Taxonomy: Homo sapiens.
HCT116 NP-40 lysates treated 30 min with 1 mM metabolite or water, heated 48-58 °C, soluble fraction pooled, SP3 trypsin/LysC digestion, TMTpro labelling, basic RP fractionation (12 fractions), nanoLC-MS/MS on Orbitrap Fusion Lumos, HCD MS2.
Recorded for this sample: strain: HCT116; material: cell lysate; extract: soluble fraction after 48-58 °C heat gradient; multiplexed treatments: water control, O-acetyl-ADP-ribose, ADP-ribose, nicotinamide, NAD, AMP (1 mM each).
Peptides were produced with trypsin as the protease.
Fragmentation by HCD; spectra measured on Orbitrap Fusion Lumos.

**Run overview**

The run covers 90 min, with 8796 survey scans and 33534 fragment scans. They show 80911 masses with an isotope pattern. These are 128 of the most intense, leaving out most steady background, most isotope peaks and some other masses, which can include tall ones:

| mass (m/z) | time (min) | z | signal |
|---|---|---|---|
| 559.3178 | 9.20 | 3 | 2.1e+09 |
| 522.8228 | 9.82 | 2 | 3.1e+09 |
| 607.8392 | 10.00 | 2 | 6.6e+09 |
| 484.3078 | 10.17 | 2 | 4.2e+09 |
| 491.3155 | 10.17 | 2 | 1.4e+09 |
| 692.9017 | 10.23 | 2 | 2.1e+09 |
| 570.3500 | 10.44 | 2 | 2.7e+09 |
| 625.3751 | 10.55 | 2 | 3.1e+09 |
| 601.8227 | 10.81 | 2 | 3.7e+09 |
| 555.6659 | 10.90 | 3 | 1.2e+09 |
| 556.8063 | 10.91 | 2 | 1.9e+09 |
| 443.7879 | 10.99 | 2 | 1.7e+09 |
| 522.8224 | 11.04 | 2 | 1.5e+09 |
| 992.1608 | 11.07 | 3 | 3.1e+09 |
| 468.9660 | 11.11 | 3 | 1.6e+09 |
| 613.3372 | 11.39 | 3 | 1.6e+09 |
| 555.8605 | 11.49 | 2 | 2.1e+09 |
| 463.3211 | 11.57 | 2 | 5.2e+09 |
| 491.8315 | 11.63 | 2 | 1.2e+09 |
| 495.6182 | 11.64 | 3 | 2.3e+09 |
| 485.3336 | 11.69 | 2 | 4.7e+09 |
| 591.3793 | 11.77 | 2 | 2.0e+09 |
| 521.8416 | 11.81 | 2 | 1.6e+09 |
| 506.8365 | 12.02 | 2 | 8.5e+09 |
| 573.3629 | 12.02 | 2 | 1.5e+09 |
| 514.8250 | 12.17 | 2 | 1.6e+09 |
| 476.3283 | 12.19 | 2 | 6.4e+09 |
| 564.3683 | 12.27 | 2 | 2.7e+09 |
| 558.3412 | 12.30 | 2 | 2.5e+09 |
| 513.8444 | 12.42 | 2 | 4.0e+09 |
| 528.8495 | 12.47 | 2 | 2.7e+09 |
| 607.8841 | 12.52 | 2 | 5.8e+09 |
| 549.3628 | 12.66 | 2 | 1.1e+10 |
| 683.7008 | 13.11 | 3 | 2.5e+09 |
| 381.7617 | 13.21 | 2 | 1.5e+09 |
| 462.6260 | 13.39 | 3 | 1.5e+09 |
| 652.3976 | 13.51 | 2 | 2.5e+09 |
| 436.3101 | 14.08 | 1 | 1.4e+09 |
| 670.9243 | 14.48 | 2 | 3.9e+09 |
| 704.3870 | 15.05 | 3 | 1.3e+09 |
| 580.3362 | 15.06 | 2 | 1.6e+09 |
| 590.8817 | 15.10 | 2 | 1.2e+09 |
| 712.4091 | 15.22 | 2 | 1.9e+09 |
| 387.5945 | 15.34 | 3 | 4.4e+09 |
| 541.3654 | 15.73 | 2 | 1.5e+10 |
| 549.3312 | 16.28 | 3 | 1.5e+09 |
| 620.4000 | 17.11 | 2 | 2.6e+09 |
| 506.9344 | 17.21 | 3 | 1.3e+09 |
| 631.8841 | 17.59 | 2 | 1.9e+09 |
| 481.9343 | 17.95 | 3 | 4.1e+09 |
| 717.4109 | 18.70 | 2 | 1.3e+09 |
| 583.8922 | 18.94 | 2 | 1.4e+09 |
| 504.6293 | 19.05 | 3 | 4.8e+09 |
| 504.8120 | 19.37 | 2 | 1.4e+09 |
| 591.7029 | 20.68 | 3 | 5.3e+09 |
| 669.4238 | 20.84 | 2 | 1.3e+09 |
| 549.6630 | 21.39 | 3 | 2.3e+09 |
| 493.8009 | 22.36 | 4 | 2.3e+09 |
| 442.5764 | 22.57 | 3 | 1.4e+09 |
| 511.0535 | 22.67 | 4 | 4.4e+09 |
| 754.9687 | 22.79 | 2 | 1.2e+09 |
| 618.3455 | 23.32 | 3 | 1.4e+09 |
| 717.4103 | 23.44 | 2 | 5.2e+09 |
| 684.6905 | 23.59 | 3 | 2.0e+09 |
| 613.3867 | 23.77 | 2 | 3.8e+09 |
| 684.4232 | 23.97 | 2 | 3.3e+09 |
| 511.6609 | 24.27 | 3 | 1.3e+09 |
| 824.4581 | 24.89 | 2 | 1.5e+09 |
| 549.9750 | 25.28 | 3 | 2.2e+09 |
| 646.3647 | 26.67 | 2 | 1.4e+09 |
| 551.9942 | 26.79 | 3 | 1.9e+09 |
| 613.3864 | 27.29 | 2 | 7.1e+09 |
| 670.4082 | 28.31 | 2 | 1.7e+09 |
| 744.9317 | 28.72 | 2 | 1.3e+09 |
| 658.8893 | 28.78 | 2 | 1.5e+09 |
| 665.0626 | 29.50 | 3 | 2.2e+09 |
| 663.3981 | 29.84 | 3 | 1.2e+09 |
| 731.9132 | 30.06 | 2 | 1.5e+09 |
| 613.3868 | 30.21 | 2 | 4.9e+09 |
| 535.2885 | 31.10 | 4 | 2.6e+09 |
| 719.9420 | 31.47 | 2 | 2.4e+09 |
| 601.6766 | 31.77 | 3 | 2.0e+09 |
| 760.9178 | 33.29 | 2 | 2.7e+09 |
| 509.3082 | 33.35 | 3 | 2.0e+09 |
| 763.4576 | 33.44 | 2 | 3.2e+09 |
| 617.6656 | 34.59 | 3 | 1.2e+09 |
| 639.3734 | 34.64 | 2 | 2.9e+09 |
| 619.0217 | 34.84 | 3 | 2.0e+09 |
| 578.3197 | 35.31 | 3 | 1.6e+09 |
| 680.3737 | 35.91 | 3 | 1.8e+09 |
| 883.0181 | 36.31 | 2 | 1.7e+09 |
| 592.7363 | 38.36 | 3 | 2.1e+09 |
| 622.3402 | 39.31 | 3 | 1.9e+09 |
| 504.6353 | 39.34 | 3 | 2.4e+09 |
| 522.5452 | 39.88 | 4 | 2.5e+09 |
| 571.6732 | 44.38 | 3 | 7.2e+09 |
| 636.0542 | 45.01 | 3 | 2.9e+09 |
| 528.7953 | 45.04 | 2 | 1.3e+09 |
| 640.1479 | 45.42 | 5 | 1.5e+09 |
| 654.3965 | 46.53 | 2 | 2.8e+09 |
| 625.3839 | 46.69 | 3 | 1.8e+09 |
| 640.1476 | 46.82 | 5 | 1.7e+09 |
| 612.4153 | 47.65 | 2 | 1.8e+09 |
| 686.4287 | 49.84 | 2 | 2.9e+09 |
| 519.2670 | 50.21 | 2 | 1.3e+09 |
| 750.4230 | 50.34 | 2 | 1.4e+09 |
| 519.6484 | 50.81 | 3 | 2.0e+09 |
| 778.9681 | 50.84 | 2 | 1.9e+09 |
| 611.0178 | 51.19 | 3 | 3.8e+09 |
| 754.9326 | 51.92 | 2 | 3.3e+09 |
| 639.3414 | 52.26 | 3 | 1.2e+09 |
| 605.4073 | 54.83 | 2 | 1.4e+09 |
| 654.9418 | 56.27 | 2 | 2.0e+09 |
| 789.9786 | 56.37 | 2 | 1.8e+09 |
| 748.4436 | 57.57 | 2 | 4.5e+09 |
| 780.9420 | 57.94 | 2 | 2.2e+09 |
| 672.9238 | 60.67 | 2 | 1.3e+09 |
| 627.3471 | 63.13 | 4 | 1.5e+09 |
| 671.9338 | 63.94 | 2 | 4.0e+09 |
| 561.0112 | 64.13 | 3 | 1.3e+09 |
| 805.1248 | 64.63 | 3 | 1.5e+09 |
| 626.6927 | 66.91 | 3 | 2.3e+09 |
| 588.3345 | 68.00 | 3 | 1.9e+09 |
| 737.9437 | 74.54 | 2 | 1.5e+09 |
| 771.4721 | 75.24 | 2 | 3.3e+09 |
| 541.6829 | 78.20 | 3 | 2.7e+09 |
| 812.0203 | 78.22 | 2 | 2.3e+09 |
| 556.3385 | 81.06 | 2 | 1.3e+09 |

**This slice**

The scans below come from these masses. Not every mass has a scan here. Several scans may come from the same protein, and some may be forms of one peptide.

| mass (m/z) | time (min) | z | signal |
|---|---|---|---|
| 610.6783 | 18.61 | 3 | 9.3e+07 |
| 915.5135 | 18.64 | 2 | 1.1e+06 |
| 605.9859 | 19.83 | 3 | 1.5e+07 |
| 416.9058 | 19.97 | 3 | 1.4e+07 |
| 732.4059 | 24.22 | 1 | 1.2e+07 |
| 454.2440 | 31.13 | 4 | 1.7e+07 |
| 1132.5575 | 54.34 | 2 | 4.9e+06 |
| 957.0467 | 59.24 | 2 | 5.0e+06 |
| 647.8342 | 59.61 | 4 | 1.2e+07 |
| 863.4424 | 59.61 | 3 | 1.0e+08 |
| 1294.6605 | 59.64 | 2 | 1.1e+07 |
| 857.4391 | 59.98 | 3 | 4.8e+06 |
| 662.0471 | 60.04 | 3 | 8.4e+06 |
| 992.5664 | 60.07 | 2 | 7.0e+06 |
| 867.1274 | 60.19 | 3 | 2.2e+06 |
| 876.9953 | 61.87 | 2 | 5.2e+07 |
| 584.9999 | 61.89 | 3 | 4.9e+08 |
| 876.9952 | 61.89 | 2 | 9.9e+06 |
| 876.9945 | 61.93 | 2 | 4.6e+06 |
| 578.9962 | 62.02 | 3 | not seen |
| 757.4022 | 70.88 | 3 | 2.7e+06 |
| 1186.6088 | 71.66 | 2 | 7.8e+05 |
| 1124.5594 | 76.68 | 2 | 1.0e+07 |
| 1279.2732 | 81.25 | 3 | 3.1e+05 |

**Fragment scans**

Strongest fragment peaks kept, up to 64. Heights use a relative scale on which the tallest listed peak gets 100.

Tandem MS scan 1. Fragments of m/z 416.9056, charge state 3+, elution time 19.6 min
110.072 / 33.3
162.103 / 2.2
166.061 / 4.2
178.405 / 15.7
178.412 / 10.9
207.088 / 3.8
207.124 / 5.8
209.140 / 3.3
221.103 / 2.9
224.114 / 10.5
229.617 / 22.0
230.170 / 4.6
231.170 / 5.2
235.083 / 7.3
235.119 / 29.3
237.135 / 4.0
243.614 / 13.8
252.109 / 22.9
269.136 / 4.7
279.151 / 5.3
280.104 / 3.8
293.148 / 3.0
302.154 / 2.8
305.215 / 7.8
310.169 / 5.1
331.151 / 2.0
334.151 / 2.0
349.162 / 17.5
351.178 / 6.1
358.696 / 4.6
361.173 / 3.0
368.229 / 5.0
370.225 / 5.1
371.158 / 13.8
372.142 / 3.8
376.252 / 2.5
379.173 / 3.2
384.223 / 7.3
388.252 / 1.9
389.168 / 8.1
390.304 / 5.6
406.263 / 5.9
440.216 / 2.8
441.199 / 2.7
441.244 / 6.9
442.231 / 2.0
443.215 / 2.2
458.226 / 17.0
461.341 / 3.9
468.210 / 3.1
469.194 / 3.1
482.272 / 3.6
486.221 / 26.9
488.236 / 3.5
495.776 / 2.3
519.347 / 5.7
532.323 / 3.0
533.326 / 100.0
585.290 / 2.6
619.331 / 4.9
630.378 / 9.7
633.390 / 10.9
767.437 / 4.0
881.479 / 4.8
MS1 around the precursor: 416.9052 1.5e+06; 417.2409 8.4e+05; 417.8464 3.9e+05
Peak annotations:
y2 +VL	231.170
y3 +H	368.229
y4 +N	482.272
y5 +H	619.331
y5^2+	310.169
y6^2+ +P	358.696
b2 +[TMTpro]-LD	533.326
b3 +P	630.378
b4 +H	767.437
b4^2+	384.223
b5 +N	881.479
b5^2+	441.244
a1	390.304
PHN internal	349.162
NHV internal	351.178
HNH internal	389.168
PHNH internal	486.221
HNHV internal	488.236
PHNHV internal	585.290
Imm-H	110.072
whole tag	305.215
Proposed peptide: [TMTpro]-LDPHNHVL 95%

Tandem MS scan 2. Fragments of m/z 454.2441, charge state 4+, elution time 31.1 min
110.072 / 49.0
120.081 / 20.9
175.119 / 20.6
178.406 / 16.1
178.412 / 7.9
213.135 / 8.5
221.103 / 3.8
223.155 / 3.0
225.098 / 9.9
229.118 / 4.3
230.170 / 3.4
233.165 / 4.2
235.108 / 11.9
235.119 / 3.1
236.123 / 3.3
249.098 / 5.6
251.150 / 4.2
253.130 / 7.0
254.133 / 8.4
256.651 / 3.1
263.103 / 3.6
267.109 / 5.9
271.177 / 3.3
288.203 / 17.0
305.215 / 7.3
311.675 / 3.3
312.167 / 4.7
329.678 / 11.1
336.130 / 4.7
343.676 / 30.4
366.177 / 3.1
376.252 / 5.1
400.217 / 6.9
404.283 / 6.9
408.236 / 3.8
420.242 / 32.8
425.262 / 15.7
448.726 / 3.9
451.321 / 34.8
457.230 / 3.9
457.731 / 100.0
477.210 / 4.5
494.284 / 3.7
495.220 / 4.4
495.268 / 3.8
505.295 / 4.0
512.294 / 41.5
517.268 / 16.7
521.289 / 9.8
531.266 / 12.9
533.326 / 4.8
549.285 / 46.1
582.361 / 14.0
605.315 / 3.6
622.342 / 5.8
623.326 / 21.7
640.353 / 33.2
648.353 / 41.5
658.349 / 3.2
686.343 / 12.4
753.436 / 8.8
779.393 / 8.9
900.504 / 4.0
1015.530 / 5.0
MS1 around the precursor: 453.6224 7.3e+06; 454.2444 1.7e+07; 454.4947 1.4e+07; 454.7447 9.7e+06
Peak annotations:
y1 +R	175.119
y2 +L	288.203
y3 +H	425.262
y3^2+	213.135
y4 +S	512.294
y4^2+	256.651
y5 +Q	640.353
y6 +I	753.436
y7 +F	900.504
y8 +D	1015.530
b1 +[TMTpro]-D	420.242
b2 +E	549.285
b3 +H	686.343
b3^2+	343.676
b4^2+ +L	400.217
b5^2+ +D	457.731
b6^2+ +F	531.266
y2-NH3	271.177
y3-NH3	408.236
y4-H2O	494.284
y4-NH3	495.268
y5-H2O	622.342
y5-NH3	623.326
y5-H2O^2+	311.675
y5-NH3^2+	312.167
b5-H2O^2+	448.726
a2	521.289
a3	658.349
HL-CO internal	223.155
SH internal	225.098
LD internal	229.118
DF-CO internal	235.108
EH-H2O internal	249.098
HL internal	251.150
DF internal	263.103
EH internal	267.109
HLD internal	366.177
EHLD internal	495.220
Imm-H	110.072
Imm-F	120.081
whole tag	305.215
Proposed peptide: [TMTpro]-DEHLDFIQSHLR 99%

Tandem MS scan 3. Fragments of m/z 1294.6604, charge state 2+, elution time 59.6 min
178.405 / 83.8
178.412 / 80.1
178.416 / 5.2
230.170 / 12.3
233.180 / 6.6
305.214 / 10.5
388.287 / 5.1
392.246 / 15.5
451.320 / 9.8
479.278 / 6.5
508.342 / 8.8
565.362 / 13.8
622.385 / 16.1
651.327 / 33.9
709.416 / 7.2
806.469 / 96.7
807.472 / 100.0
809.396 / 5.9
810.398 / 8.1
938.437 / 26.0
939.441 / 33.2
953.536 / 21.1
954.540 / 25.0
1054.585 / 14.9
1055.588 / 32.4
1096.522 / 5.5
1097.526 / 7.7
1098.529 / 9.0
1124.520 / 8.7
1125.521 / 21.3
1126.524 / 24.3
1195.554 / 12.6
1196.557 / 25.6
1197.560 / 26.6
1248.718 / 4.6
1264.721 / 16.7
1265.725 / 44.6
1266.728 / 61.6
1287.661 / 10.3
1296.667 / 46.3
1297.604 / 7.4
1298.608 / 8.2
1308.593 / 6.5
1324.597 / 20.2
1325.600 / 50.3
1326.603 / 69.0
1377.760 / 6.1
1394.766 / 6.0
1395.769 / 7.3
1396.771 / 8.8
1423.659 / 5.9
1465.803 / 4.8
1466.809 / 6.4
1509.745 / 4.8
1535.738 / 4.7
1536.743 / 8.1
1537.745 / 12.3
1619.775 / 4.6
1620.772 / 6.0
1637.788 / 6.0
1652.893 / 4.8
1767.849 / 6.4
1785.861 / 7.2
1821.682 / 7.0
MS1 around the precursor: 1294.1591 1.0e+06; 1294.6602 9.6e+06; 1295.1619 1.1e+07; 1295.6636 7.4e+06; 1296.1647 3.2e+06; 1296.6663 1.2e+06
Peak annotations:
y1 +K[TMTpro]	451.320
y2 +G	508.342
y3 +G	565.362
y4 +G	622.385
y5 +S	709.416
y6 +P	806.469
y7 +F	953.536
y8 +T	1054.585
y10 +PI	1264.721
b1 +[TMTpro]-S	392.246
b2 +S	479.278
b4 +GD	651.327
b6 +GT	809.396
b7 +E	938.437
b8 +W	1124.520
b9 +A	1195.554
b10 +E	1324.597
a8	1096.522
whole tag	305.214
y6 M+1	807.472
y7 M+1	954.540
Proposed peptide: [TMTpro]-SSGDGTEWAEPITFPSGGGK[TMTpro] 99%

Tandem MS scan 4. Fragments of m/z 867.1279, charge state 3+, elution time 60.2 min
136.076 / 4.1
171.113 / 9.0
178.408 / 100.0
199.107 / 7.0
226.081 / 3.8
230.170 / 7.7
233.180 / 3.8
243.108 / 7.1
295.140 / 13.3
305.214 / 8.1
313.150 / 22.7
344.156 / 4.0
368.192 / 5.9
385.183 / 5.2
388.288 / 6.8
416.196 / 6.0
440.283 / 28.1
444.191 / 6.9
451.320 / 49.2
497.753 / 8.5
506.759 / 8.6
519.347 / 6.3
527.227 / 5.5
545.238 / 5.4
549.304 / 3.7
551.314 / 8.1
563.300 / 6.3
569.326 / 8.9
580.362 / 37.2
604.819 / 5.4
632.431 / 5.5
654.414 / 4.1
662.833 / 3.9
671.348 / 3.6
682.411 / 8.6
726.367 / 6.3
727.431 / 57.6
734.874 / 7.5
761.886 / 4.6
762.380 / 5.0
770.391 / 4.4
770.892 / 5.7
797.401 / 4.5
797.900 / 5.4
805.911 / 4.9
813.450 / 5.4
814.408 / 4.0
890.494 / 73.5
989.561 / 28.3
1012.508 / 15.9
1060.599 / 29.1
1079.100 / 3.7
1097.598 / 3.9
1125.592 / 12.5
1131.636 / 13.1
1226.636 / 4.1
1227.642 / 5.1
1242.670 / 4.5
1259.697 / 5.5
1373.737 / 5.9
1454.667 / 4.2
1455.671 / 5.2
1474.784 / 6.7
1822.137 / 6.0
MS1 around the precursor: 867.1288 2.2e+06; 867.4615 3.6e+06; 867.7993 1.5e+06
Peak annotations:
y1 +K[TMTpro]	451.320
y2 +E	580.362
y3 +F	727.431
y4 +Y	890.494
y5 +V	989.561
y6 +A	1060.599
y7 +A	1131.636
y8 +Q	1259.697
y9 +N	1373.737
y10 +T	1474.784
b6	1012.508
b7 +I	1125.592
b8 +T	1226.636
y8-NH3	1242.670
a7	1097.598
AV internal	171.113
NQ internal	243.108
TNQ internal	344.156
NQAA internal	385.183
Imm-Y	136.076
whole tag	305.214
b8 M+1	1227.642
Proposed peptide: [TMTpro]-PTNMTYITNQAAVYFEK[TMTpro] 99%

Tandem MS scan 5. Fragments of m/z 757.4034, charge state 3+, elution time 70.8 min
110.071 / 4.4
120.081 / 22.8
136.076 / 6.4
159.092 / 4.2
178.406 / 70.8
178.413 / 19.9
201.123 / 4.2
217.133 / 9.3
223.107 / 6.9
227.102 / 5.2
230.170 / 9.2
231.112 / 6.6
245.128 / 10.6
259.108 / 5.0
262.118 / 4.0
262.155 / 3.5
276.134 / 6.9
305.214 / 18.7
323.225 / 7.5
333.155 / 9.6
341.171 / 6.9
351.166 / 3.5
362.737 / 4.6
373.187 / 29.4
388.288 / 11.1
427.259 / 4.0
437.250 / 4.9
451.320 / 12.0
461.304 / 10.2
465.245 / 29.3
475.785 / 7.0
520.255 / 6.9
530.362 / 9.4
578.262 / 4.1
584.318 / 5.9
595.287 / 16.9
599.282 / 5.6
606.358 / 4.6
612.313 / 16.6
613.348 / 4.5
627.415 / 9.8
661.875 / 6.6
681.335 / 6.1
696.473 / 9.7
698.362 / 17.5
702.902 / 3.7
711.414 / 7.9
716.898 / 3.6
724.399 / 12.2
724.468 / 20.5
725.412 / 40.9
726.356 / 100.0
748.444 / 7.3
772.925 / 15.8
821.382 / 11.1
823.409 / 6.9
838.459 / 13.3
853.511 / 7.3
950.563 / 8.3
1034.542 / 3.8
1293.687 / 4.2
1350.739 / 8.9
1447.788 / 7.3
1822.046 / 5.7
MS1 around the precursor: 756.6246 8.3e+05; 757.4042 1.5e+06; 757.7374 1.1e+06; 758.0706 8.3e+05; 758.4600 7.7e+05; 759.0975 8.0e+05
Peak annotations:
y2 +FG	223.107
y3 +Q	351.166
y5 +PF	595.287
y7 +PE	821.382
y9 +PK[TMTpro]	1350.739
y10 +P	1447.788
y10^2+	724.399
y11^2+ +P	772.925
b1 +[TMTpro]-C[Carbamidomethyl]	465.245
b2 +F	612.313
b3 +N	726.356
b4 +P	823.409
b7^2+ +PPK[TMTpro]	725.412
b9^2+ +PE	838.459
y3-H2O	333.155
y5-NH3	578.262
b7-NH3^2+	716.898
a1	437.250
a2	584.318
a3	698.362
PF-CO internal	217.133
PE internal	227.102
PF internal	245.128
FN internal	262.118
FQ internal	276.134
PFQ internal	373.187
PFQF internal	520.255
PK[TMTpro] internal	530.362
PEPFQ internal	599.282
PPK[TMTpro] internal	627.415
PPPK[TMTpro] internal	724.468
PPK[TMTpro]PE internal	853.511
PPPK[TMTpro]PE internal	950.563
Imm-F	120.081
whole tag	305.214
Proposed peptide: [TMTpro]-C[Carbamidomethyl]FNPPPK[TMTpro]PEPFQFG 99%

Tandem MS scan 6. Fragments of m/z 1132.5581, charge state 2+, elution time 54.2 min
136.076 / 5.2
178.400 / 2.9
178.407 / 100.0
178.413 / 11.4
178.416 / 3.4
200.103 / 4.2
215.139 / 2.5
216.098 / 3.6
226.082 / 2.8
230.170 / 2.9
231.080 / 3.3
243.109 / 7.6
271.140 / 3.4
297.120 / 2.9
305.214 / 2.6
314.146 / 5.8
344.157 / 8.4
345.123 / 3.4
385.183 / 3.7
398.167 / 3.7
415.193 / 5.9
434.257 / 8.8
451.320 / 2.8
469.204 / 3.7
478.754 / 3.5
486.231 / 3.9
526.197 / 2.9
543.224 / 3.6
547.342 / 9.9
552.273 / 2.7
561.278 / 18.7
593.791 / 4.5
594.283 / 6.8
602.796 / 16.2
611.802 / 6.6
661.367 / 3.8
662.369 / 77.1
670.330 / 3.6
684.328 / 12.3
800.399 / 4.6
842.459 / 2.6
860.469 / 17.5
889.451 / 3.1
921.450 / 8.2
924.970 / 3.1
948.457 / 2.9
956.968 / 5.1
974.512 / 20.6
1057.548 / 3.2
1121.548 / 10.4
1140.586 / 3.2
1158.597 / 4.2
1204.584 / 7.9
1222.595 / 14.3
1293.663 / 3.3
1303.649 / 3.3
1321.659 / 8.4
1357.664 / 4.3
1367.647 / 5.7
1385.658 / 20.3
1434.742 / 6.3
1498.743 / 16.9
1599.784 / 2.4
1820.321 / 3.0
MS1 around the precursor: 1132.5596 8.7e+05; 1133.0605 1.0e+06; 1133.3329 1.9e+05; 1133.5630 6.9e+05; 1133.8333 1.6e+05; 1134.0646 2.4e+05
Peak annotations:
b1 +[TMTpro]-E	434.257
b2 +L	547.342
b3 +D	662.369
b5 +PT	860.469
b6 +N	974.512
b7 +M[Oxidation]	1121.548
b8 +T	1222.595
b9 +Y	1385.658
b10 +I	1498.743
b11 +T	1599.784
b5-H2O	842.459
b7-CH4SO	1057.548
b8-CH4SO	1158.597
b8-H2O	1204.584
b9-CH4SO	1321.659
b9-H2O	1367.647
b10-CH4SO	1434.742
a9	1357.664
QAA internal	271.140
NQA internal	314.146
TNQ internal	344.157
NQAA internal	385.183
TNQA internal	415.193
NM[Oxidation]TY internal	526.197
Imm-Y	136.076
whole tag	305.214
Proposed peptide: [TMTpro]-ELDPTNM[Oxidation]TYITNQAAVY 99%

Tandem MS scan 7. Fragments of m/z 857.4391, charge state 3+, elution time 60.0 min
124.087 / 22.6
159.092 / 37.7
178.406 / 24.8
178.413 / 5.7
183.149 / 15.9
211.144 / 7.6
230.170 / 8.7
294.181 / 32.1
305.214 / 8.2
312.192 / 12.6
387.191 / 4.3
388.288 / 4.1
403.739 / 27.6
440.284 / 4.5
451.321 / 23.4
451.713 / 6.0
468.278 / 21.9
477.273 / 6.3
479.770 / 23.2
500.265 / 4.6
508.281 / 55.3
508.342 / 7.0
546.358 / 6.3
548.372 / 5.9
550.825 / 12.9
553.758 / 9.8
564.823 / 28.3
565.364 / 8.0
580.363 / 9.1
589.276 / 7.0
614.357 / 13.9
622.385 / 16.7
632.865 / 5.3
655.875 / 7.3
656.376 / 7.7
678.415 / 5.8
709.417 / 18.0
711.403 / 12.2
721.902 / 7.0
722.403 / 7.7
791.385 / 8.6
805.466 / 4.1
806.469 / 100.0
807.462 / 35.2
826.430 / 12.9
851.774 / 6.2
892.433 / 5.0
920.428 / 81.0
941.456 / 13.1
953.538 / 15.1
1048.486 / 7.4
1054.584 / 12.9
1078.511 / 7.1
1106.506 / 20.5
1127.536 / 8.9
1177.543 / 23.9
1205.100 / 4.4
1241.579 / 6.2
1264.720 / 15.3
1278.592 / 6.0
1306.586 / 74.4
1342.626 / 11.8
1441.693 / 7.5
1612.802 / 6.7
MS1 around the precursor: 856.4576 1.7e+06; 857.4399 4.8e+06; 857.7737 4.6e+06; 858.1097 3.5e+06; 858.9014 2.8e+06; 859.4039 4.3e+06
Peak annotations:
y1 +K[TMTpro]	451.321
y2 +G	508.342
y3 +G	565.364
y4 +G	622.385
y5 +S	709.417
y6 +P	806.469
y6^2+	403.739
y7 +F	953.538
y7^2+	477.273
y8 +T	1054.584
y10 +PI	1264.720
y10^2+	632.865
b6	791.385
b7 +E	920.428
b8 +W	1106.506
b9 +A	1177.543
b10 +E	1306.586
a7	892.433
a8	1078.511
a10	1278.592
PI-CO internal	183.149
PI internal	211.144
PIT-H2O internal	294.181
PIT internal	312.192
Imm-W	159.092
whole tag	305.214
Proposed peptide: [TMTpro]-SSGD[Dehydrated]GTEWAEPITFPSGGGK[TMTpro] 25%; [TMTpro]-SSGDGT[Dehydrated]EWAEPITFPSGGGK[TMTpro] 25%; [TMTpro]-S[Dehydrated]SGDGTEWAEPITFPSGGGK[TMTpro] 15%; [TMTpro]-SS[Dehydrated]GDGTEWAEPITFPSGGGK[TMTpro] 15%; something unlisted 20%

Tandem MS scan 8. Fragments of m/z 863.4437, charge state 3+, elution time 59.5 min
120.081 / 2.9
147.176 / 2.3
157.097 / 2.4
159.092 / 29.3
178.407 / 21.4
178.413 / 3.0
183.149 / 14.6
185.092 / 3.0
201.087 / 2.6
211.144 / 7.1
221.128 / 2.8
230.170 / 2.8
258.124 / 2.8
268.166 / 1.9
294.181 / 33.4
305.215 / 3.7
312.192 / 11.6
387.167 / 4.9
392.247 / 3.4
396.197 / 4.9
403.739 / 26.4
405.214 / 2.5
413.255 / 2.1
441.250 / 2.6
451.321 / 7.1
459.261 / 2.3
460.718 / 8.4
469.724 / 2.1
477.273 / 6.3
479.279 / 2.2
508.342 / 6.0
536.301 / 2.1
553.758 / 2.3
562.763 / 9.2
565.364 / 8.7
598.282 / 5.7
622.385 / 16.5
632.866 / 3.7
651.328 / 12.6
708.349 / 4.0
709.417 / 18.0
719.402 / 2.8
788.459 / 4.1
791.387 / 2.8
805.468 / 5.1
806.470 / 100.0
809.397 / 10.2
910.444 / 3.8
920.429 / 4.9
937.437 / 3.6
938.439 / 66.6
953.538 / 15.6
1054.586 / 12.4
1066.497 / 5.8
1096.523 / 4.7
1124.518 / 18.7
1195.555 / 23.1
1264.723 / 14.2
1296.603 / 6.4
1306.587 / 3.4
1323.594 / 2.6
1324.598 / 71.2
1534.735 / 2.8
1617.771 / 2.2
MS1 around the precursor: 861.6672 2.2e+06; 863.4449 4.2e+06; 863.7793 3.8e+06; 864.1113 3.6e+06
Same neutral mass as scan 3, in a different charge state and at about the same time. Recurring here: scan 3's y2, y3, y4, y5, y6, y7, y8 and y10.
Peak annotations:
y1 +K[TMTpro]	451.321
y2 +G	508.342
y3 +G	565.364
y4 +G	622.385
y5 +S	709.417
y6 +P	806.470
y6^2+	403.739
y7 +F	953.538
y7^2+	477.273
y8 +T	1054.586
y10 +PI	1264.723
y10^2+	632.866
b1 +[TMTpro]-S	392.247
b2 +S	479.279
b3 +G	536.301
b4 +D	651.328
b5 +G	708.349
b6 +T	809.397
b7 +E	938.439
b8 +W	1124.518
b9 +A	1195.555
b10 +E	1324.598
b12 +PI	1534.735
y6-H2O	788.459
b6-H2O	791.387
b7-H2O	920.429
b10-H2O	1306.587
b13-H2O	1617.771
a7	910.444
a8	1096.523
a10	1296.603
PS-CO internal	157.097
PI-CO internal	183.149
PS internal	185.092
AE internal	201.087
PI internal	211.144
WA internal	258.124
PIT-H2O internal	294.181
PIT internal	312.192
EWA internal	387.167
PITF internal	459.261
Imm-F	120.081
Imm-W	159.092
whole tag	305.215
Proposed peptide: [TMTpro]-SSGDGTEWAEPITFPSGGGK[TMTpro] 99%

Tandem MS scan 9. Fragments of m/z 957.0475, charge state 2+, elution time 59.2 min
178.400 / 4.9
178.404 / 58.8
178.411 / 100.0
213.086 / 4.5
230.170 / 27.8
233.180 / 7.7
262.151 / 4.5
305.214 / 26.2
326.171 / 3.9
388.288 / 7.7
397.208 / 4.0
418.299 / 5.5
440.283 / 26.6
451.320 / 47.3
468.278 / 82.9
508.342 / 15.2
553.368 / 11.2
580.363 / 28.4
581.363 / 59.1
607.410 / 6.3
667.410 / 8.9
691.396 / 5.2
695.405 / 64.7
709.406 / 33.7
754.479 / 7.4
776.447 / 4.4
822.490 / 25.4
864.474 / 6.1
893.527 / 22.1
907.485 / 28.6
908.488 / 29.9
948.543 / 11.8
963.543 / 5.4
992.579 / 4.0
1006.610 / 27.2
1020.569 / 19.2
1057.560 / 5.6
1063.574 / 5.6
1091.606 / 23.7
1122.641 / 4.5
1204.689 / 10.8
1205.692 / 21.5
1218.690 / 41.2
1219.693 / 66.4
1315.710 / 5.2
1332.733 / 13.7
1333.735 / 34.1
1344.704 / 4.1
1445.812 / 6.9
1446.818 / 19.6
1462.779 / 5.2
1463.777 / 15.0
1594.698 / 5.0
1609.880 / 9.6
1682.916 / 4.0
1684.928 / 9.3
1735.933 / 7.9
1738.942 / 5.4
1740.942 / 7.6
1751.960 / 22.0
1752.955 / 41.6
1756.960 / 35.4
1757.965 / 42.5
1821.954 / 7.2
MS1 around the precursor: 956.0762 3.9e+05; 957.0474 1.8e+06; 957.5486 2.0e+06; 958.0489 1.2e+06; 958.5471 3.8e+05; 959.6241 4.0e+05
Peak annotations:
y1 +K[TMTpro]	451.320
y2 +E	580.363
y3 +E	709.406
y4 +L	822.490
y5 +A	893.527
y6 +L	1006.610
y8 +PD	1218.690
y9 +N	1332.733
y10 +I	1445.812
b1 +[TMTpro]-Y	468.278
b2 +I	581.363
b3 +N	695.405
b5 +PD	907.485
b6 +L	1020.569
b7 +A	1091.606
b8 +L	1204.689
b9 +E	1333.735
b10 +E	1462.779
y3-H2O	691.396
b9-H2O	1315.710
a1	440.283
a2	553.368
a3	667.410
a6	992.579
precursor-NH3^2+	948.543
PD internal	213.086
PDL internal	326.171
PDLA internal	397.208
whole tag	305.214
b5 M+1	908.488
Proposed peptide: [TMTpro]-YINPDLALEEK[TMTpro] 99%

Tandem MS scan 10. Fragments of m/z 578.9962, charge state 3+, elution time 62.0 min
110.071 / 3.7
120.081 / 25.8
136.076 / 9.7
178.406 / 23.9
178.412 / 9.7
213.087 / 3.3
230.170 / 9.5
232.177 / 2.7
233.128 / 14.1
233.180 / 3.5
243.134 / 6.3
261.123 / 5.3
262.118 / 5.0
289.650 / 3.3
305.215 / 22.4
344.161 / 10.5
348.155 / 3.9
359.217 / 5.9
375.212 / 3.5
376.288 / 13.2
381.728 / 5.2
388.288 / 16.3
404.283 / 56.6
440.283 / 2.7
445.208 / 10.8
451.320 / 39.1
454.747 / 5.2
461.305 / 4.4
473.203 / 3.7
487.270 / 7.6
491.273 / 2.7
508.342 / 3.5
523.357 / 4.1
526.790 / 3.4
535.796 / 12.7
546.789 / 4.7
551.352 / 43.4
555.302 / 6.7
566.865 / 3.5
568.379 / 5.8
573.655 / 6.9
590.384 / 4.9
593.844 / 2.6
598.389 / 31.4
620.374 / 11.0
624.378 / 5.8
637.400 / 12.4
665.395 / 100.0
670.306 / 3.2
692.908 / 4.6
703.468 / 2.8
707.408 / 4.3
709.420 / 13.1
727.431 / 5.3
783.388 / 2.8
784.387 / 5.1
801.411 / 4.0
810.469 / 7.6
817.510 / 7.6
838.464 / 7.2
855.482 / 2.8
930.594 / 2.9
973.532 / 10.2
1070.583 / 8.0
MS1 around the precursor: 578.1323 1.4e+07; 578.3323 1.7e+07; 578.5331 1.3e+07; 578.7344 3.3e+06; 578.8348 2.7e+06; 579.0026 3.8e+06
Peak annotations:
y1 +K[TMTpro]	451.320
y2 +F	598.389
y3 +E	727.431
y4 +T[Dehydrated]	810.469
y5 +Y	973.532
y5^2+	487.270
y6 +P	1070.583
y6^2+	535.796
b1 +[TMTpro]-V	404.283
b2 +F	551.352
b3 +N	665.395
y3-H2O	709.420
y6-H2O^2+	526.790
a1	376.288
a2	523.357
a3	637.400
T[Dehydrated]E internal	213.087
PY-CO internal	233.128
PY internal	261.123
FN internal	262.118
PYT[Dehydrated] internal	344.161
PYT[Dehydrated]E internal	473.203
Imm-F	120.081
Imm-Y	136.076
whole tag	305.215
Proposed peptide: [TMTpro]-VFNPYT[Dehydrated]EFK[TMTpro] 85%; [TMTpro]-VFNPYTE[Dehydrated]FK[TMTpro] 5%

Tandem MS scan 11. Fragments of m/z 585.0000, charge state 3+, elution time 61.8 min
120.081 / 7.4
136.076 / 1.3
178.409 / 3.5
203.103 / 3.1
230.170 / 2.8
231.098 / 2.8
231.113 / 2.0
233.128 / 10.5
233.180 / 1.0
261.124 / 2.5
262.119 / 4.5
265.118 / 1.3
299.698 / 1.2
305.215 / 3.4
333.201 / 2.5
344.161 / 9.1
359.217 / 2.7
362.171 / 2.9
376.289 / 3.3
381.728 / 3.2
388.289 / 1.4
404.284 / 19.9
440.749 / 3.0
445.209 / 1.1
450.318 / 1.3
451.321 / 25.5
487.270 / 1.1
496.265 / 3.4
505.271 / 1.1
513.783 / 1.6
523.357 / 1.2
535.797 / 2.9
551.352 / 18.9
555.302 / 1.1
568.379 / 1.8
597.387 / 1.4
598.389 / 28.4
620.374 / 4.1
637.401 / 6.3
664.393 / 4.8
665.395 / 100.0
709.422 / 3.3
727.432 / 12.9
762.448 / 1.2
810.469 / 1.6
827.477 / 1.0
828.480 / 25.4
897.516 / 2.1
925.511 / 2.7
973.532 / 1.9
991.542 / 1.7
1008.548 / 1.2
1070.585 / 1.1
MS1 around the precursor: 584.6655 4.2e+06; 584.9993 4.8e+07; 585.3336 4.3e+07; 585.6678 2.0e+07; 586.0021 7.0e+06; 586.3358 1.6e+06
Against scan 10, the neutral mass is about 18.01 Da heavier. The peaks in common include that scan's b1, b2, b3, y1, y2 and y3. Shifted by that mass: scan 10's y4 to 828.480, y5 to 991.542.
Peak annotations:
y1 +K[TMTpro]	451.321
y2 +F	598.389
y2^2+	299.698
y3 +E	727.432
y4 +T	828.480
y5 +Y	991.542
b1 +[TMTpro]-V	404.284
b2 +F	551.352
b3 +N	665.395
b4 +P	762.448
b5 +Y	925.511
y3-H2O	709.422
y4-H2O	810.469
y5-H2O	973.532
y5-H2O^2+	487.270
y6-H2O	1070.585
y6-H2O^2+	535.797
b6-H2O	1008.548
a1	376.289
a2	523.357
a3	637.401
a5	897.516
TE-CO internal	203.103
TE internal	231.098
PY-CO internal	233.128
PY internal	261.124
FN internal	262.119
YT internal	265.118
PYT-H2O internal	344.161
PYT internal	362.171
Imm-F	120.081
Imm-Y	136.076
whole tag	305.215
Proposed peptide: [TMTpro]-VFNPYTEFK[TMTpro] 99%

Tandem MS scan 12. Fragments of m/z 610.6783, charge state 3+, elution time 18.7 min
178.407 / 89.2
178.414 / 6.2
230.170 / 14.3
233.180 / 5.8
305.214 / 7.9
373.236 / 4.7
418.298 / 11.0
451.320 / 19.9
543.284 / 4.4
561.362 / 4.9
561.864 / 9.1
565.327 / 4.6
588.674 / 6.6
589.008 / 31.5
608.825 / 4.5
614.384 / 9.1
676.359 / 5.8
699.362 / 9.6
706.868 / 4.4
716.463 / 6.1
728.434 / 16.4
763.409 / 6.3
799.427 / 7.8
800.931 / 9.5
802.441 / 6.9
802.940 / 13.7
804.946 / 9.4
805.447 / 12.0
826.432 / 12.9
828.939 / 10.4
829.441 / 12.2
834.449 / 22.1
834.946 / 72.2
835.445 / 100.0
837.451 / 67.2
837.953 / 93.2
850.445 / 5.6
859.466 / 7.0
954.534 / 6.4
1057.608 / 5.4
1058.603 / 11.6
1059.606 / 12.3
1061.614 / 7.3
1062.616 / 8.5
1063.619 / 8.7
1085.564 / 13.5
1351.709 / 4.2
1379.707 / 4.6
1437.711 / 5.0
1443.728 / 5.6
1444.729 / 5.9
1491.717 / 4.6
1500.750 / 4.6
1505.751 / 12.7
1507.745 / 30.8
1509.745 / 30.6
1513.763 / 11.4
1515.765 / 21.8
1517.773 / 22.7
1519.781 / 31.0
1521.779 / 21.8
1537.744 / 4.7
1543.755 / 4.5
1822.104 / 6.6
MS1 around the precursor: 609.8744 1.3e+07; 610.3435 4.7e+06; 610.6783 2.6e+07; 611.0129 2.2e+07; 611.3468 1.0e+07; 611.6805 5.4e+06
Peak annotations:
y1 +K[TMTpro]	451.320
y2 +Y	614.384
y3 +N	728.434
y4 +M	859.466
y6 +PE	1085.564
y6^2+	543.284
y9^2+ +GNR	706.868
b1 +[TMTpro]-L	418.298
b4^2+ +GNR	373.236
b8^2+	608.825
b9 +Y	1379.707
b6-NH3	954.534
a9	1351.709
whole tag	305.214
Proposed peptide: [TMTpro]-LGNRPEMNYK[TMTpro] 90%

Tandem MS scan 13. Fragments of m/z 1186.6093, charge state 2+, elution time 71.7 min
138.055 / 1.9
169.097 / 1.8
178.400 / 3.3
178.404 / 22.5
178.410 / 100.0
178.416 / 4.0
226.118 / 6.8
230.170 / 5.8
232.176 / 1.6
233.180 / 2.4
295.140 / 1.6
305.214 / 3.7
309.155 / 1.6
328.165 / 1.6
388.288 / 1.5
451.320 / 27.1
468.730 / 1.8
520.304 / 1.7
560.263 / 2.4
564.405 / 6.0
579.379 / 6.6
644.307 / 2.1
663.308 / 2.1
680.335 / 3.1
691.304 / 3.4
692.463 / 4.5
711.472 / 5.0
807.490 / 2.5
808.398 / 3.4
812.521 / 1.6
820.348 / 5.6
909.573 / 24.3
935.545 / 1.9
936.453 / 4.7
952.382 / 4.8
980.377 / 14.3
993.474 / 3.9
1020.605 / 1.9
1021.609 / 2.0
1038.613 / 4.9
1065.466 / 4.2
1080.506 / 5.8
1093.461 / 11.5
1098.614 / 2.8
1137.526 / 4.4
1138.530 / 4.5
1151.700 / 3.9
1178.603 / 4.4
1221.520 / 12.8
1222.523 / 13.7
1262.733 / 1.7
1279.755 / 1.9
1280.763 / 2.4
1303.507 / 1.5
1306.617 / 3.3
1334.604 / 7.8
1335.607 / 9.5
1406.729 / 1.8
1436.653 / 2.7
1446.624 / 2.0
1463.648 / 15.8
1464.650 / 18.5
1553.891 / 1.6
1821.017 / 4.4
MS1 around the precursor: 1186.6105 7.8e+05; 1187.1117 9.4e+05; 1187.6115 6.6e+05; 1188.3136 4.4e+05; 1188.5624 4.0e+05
Peak annotations:
y1 +K[TMTpro]	451.320
y2 +I	564.405
y3 +F	711.472
y4 +T	812.521
y5 +P	909.573
y6 +E	1038.613
y7 +L	1151.700
y8 +Q	1279.755
b3 +[TMTpro]-D[Dehydrated]C[Carbamidomethyl]E	691.304
b4 +E	820.348
b5 +C[Carbamidomethyl]	980.377
b6 +I	1093.461
b7 +Q	1221.520
b8 +L	1334.604
b9 +E	1463.648
y6-H2O	1020.605
y8-NH3	1262.733
b9-NH3	1446.624
a3	663.308
a5	952.382
a6	1065.466
a8	1306.617
whole tag	305.214
y6-H2O M+1	1021.609
b7 M+1	1222.523
y8 M+1	1280.763
b8 M+1	1335.607
b9 M+1	1464.650
Proposed peptide: [TMTpro]-D[Dehydrated]C[Carbamidomethyl]EEC[Carbamidomethyl]IQLEPTFIK[TMTpro] 55%; [TMTpro]-DC[Carbamidomethyl]E[Dehydrated]EC[Carbamidomethyl]IQLEPTFIK[TMTpro] 30%; something unlisted 15%

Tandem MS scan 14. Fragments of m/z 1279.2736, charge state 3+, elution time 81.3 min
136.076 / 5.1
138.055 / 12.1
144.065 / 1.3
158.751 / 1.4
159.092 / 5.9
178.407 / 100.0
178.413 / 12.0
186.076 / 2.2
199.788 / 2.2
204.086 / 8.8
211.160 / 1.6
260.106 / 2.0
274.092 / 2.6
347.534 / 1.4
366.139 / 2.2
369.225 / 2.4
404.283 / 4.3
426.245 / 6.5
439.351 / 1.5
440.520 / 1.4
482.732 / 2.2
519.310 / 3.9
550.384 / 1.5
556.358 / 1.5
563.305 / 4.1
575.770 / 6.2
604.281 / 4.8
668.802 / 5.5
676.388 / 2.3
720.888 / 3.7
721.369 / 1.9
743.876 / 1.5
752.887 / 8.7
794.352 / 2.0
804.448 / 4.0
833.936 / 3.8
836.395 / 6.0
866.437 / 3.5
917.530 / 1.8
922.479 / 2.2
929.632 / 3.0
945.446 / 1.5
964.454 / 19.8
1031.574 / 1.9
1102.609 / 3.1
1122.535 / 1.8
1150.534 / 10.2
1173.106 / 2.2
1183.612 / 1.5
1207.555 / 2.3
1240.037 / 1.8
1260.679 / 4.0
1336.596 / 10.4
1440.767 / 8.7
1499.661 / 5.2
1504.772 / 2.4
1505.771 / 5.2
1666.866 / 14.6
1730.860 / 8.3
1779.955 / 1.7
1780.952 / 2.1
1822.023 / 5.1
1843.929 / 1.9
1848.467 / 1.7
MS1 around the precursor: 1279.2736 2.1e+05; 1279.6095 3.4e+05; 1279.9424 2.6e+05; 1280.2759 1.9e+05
Peak annotations:
y3 +PPR	369.225
y4 +G	426.245
y5 +H	563.305
y6 +L	676.388
y7 +Q	804.448
y8 +I	917.530
y9 +N	1031.574
y10 +A	1102.609
y12 +GT	1260.679
y14 +PM[Oxidation]	1504.772
y14^2+	752.887
y16 +PE	1730.860
y17^2+ +L	922.479
b1 +[TMTpro]-V	404.283
b2 +D	519.310
b4 +SD	721.369
b5 +D	836.395
b6 +Q	964.454
b7 +W	1150.534
b8 +G	1207.555
b9 +E	1336.596
b10 +Y	1499.661
y14-CH4SO	1440.767
y14-CH4SO^2+	720.888
y14-H2O^2+	743.876
y16-CH4SO	1666.866
y17-CH4SO	1779.955
a7	1122.535
Imm-Y	136.076
Imm-W	159.092
y17-CH4SO M+1	1780.952
Proposed peptide: [TMTpro]-VDSDDQWGEYSC[Carbamidomethyl]VFLPEPM[Oxidation]GTANIQLHGPPR 99%

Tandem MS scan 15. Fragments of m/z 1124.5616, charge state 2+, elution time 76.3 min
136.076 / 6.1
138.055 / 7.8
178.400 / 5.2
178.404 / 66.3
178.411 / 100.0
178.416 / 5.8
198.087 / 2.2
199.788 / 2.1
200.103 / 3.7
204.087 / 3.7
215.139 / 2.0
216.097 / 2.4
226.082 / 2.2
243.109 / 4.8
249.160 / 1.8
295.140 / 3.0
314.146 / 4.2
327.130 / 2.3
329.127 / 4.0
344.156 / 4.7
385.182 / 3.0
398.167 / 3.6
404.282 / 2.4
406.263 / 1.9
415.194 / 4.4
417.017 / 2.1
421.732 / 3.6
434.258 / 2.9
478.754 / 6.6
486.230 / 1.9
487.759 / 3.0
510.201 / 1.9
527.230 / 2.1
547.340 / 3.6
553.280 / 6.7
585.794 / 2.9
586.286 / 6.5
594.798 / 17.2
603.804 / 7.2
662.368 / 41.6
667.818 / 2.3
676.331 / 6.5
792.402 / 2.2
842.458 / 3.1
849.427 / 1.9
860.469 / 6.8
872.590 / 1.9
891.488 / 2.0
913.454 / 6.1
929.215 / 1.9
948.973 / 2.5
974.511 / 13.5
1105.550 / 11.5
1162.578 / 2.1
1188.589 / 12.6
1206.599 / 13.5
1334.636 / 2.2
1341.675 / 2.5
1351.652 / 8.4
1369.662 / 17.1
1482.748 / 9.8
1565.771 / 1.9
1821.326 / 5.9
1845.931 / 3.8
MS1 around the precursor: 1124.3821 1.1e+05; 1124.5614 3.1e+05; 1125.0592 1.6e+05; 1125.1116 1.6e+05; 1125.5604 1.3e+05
Against scan 6, this peptide measures about 15.99 Da lighter. Recurring here: that scan's b1, b2, b3, b5 and b6. Shifted by that mass: scan 6's b7 to 1105.550, b8 to 1206.599, b9 to 1369.662, b10 to 1482.748.
Peak annotations:
b1 +[TMTpro]-E	434.258
b2 +L	547.340
b3 +D	662.368
b5 +PT	860.469
b6 +N	974.511
b7 +M	1105.550
b8 +T	1206.599
b9 +Y	1369.662
b10 +I	1482.748
b5-H2O	842.458
b8-H2O	1188.589
b9-H2O	1351.652
b11-H2O	1565.771
a1	406.263
a9	1341.675
NQA internal	314.146
TNQ internal	344.156
NQAA internal	385.182
TNQA internal	415.194
NMTY internal	510.201
Imm-Y	136.076
Proposed peptide: [TMTpro]-ELDPTNMTYITNQAAVY 99%

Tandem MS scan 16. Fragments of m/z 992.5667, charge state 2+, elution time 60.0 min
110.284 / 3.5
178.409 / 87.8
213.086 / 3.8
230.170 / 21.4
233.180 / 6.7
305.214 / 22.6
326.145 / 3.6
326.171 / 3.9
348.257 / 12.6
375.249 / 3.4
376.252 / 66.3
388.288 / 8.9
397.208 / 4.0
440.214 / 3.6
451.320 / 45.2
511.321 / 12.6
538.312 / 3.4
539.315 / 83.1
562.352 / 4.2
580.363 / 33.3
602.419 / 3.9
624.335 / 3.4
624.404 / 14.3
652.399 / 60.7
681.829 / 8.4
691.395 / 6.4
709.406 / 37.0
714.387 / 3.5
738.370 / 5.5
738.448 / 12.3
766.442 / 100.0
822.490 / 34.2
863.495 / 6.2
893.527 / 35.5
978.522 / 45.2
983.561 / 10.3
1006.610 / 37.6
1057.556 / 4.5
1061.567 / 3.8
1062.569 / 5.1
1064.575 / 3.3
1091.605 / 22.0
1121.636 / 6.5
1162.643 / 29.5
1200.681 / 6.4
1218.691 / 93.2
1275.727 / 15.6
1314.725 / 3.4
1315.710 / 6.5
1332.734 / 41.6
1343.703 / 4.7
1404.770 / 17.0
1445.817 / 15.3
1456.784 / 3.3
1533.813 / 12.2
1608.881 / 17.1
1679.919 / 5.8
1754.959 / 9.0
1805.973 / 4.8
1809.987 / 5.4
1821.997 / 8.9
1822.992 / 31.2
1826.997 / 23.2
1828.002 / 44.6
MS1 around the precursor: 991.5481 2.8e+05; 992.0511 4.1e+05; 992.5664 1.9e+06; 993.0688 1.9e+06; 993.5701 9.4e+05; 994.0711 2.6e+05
Relative to scan 9, the neutral mass is about 71.04 Da heavier. Recurring here: that scan's y2, y3, y4, y5, y6, y8, y9 and y10. Moved by the same mass: that scan's b1 to 539.315 (b2 here), b2 to 652.399 (b3 here), b3 to 766.442 (b4 here), b5 to 978.522 (b6 here), b6 to 1091.605 (b7 here).
Peak annotations:
y1 +K[TMTpro]	451.320
y2 +E	580.363
y3 +E	709.406
y4 +L	822.490
y5 +A	893.527
y6 +L	1006.610
y7 +D	1121.636
y8 +P	1218.691
y9 +N	1332.734
y10 +I	1445.817
y11 +Y	1608.881
b1 +[TMTpro]-A	376.252
b2 +Y	539.315
b3 +I	652.399
b4 +N	766.442
b5 +P	863.495
b6 +D	978.522
b7 +L	1091.605
b8 +A	1162.643
b9 +L	1275.727
b10 +E	1404.770
b11 +E	1533.813
y2-H2O	562.352
y3-H2O	691.395
y8-H2O	1200.681
y9-H2O	1314.725
y9-NH3	1315.710
a1	348.257
a2	511.321
a3	624.404
a4	738.448
precursor-H2O^2+	983.561
PD internal	213.086
PDL internal	326.171
PDLA internal	397.208
INPD internal	440.214
whole tag	305.214
Proposed peptide: [TMTpro]-AYINPDLALEEK[TMTpro] 99%

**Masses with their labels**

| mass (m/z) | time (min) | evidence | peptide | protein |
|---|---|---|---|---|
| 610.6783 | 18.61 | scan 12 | [TMTpro]-LGNRPEMNYK[TMTpro] | PHAX |
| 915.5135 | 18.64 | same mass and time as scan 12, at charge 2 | [TMTpro]-LGNRPEMNYK[TMTpro] | PHAX |
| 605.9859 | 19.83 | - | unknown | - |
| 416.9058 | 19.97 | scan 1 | [TMTpro]-LDPHNHVL | STIP1 |
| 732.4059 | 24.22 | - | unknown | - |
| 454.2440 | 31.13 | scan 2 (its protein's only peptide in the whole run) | [TMTpro]-DEHLDFIQSHLR | DYNC1LI2 (rests on one peptide) |
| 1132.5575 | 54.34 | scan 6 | [TMTpro]-ELDPTNM[Oxidation]TYITNQAAVY | STIP1 |
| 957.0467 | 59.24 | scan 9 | [TMTpro]-YINPDLALEEK[TMTpro] | STIP1 |
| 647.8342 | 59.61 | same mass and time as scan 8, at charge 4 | [TMTpro]-SSGDGTEWAEPITFPSGGGK[TMTpro] | a variant or close relative of STRN3 |
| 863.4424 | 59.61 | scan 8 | [TMTpro]-SSGDGTEWAEPITFPSGGGK[TMTpro] | a variant or close relative of STRN3 |
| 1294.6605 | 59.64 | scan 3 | [TMTpro]-SSGDGTEWAEPITFPSGGGK[TMTpro] | a variant or close relative of STRN3 |
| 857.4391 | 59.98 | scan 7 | [TMTpro]-SSGD[Dehydrated]GTEWAEPITFPSGGGK[TMTpro] (only a guess) | a variant or close relative of STRN3, if the peptide is right |
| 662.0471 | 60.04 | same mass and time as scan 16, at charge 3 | [TMTpro]-AYINPDLALEEK[TMTpro] | STIP1 |
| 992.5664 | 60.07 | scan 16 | [TMTpro]-AYINPDLALEEK[TMTpro] | STIP1 |
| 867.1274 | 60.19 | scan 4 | [TMTpro]-PTNMTYITNQAAVYFEK[TMTpro] | STIP1 |
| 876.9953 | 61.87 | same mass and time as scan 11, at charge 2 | [TMTpro]-VFNPYTEFK[TMTpro] | EFHD2 |
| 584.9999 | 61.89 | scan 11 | [TMTpro]-VFNPYTEFK[TMTpro] | EFHD2 |
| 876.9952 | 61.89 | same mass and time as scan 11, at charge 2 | [TMTpro]-VFNPYTEFK[TMTpro] | EFHD2 |
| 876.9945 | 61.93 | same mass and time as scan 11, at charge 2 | [TMTpro]-VFNPYTEFK[TMTpro] | EFHD2 |
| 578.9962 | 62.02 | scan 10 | [TMTpro]-VFNPYT[Dehydrated]EFK[TMTpro] (site uncertain) | EFHD2 |
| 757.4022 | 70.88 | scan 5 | [TMTpro]-C[Carbamidomethyl]FNPPPK[TMTpro]PEPFQFG | PHAX |
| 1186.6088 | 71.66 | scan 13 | [TMTpro]-D[Dehydrated]C[Carbamidomethyl]EEC[Carbamidomethyl]IQLEPTFIK[TMTpro] (site uncertain) | STIP1 |
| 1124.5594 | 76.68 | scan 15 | [TMTpro]-ELDPTNMTYITNQAAVY | STIP1 |
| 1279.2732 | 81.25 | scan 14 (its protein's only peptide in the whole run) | [TMTpro]-VDSDDQWGEYSC[Carbamidomethyl]VFLPEPM[Oxidation]GTANIQLHGPPR | BSG (rests on one peptide) |

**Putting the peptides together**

- Scans 1, 4, 6, 9, 13, 15 and 16: 6 peptides of Stress-induced-phosphoprotein 1 (STIP1, P31948). These scans cover residues 33-40, 253-272, 353-364 and 416-429 of its 543 residues.
- Scans 5 and 12: 2 peptides of Phosphorylated adapter RNA export protein (PHAX, Q9H814). These scans cover residues 87-100 and 207-216 of its 394 residues.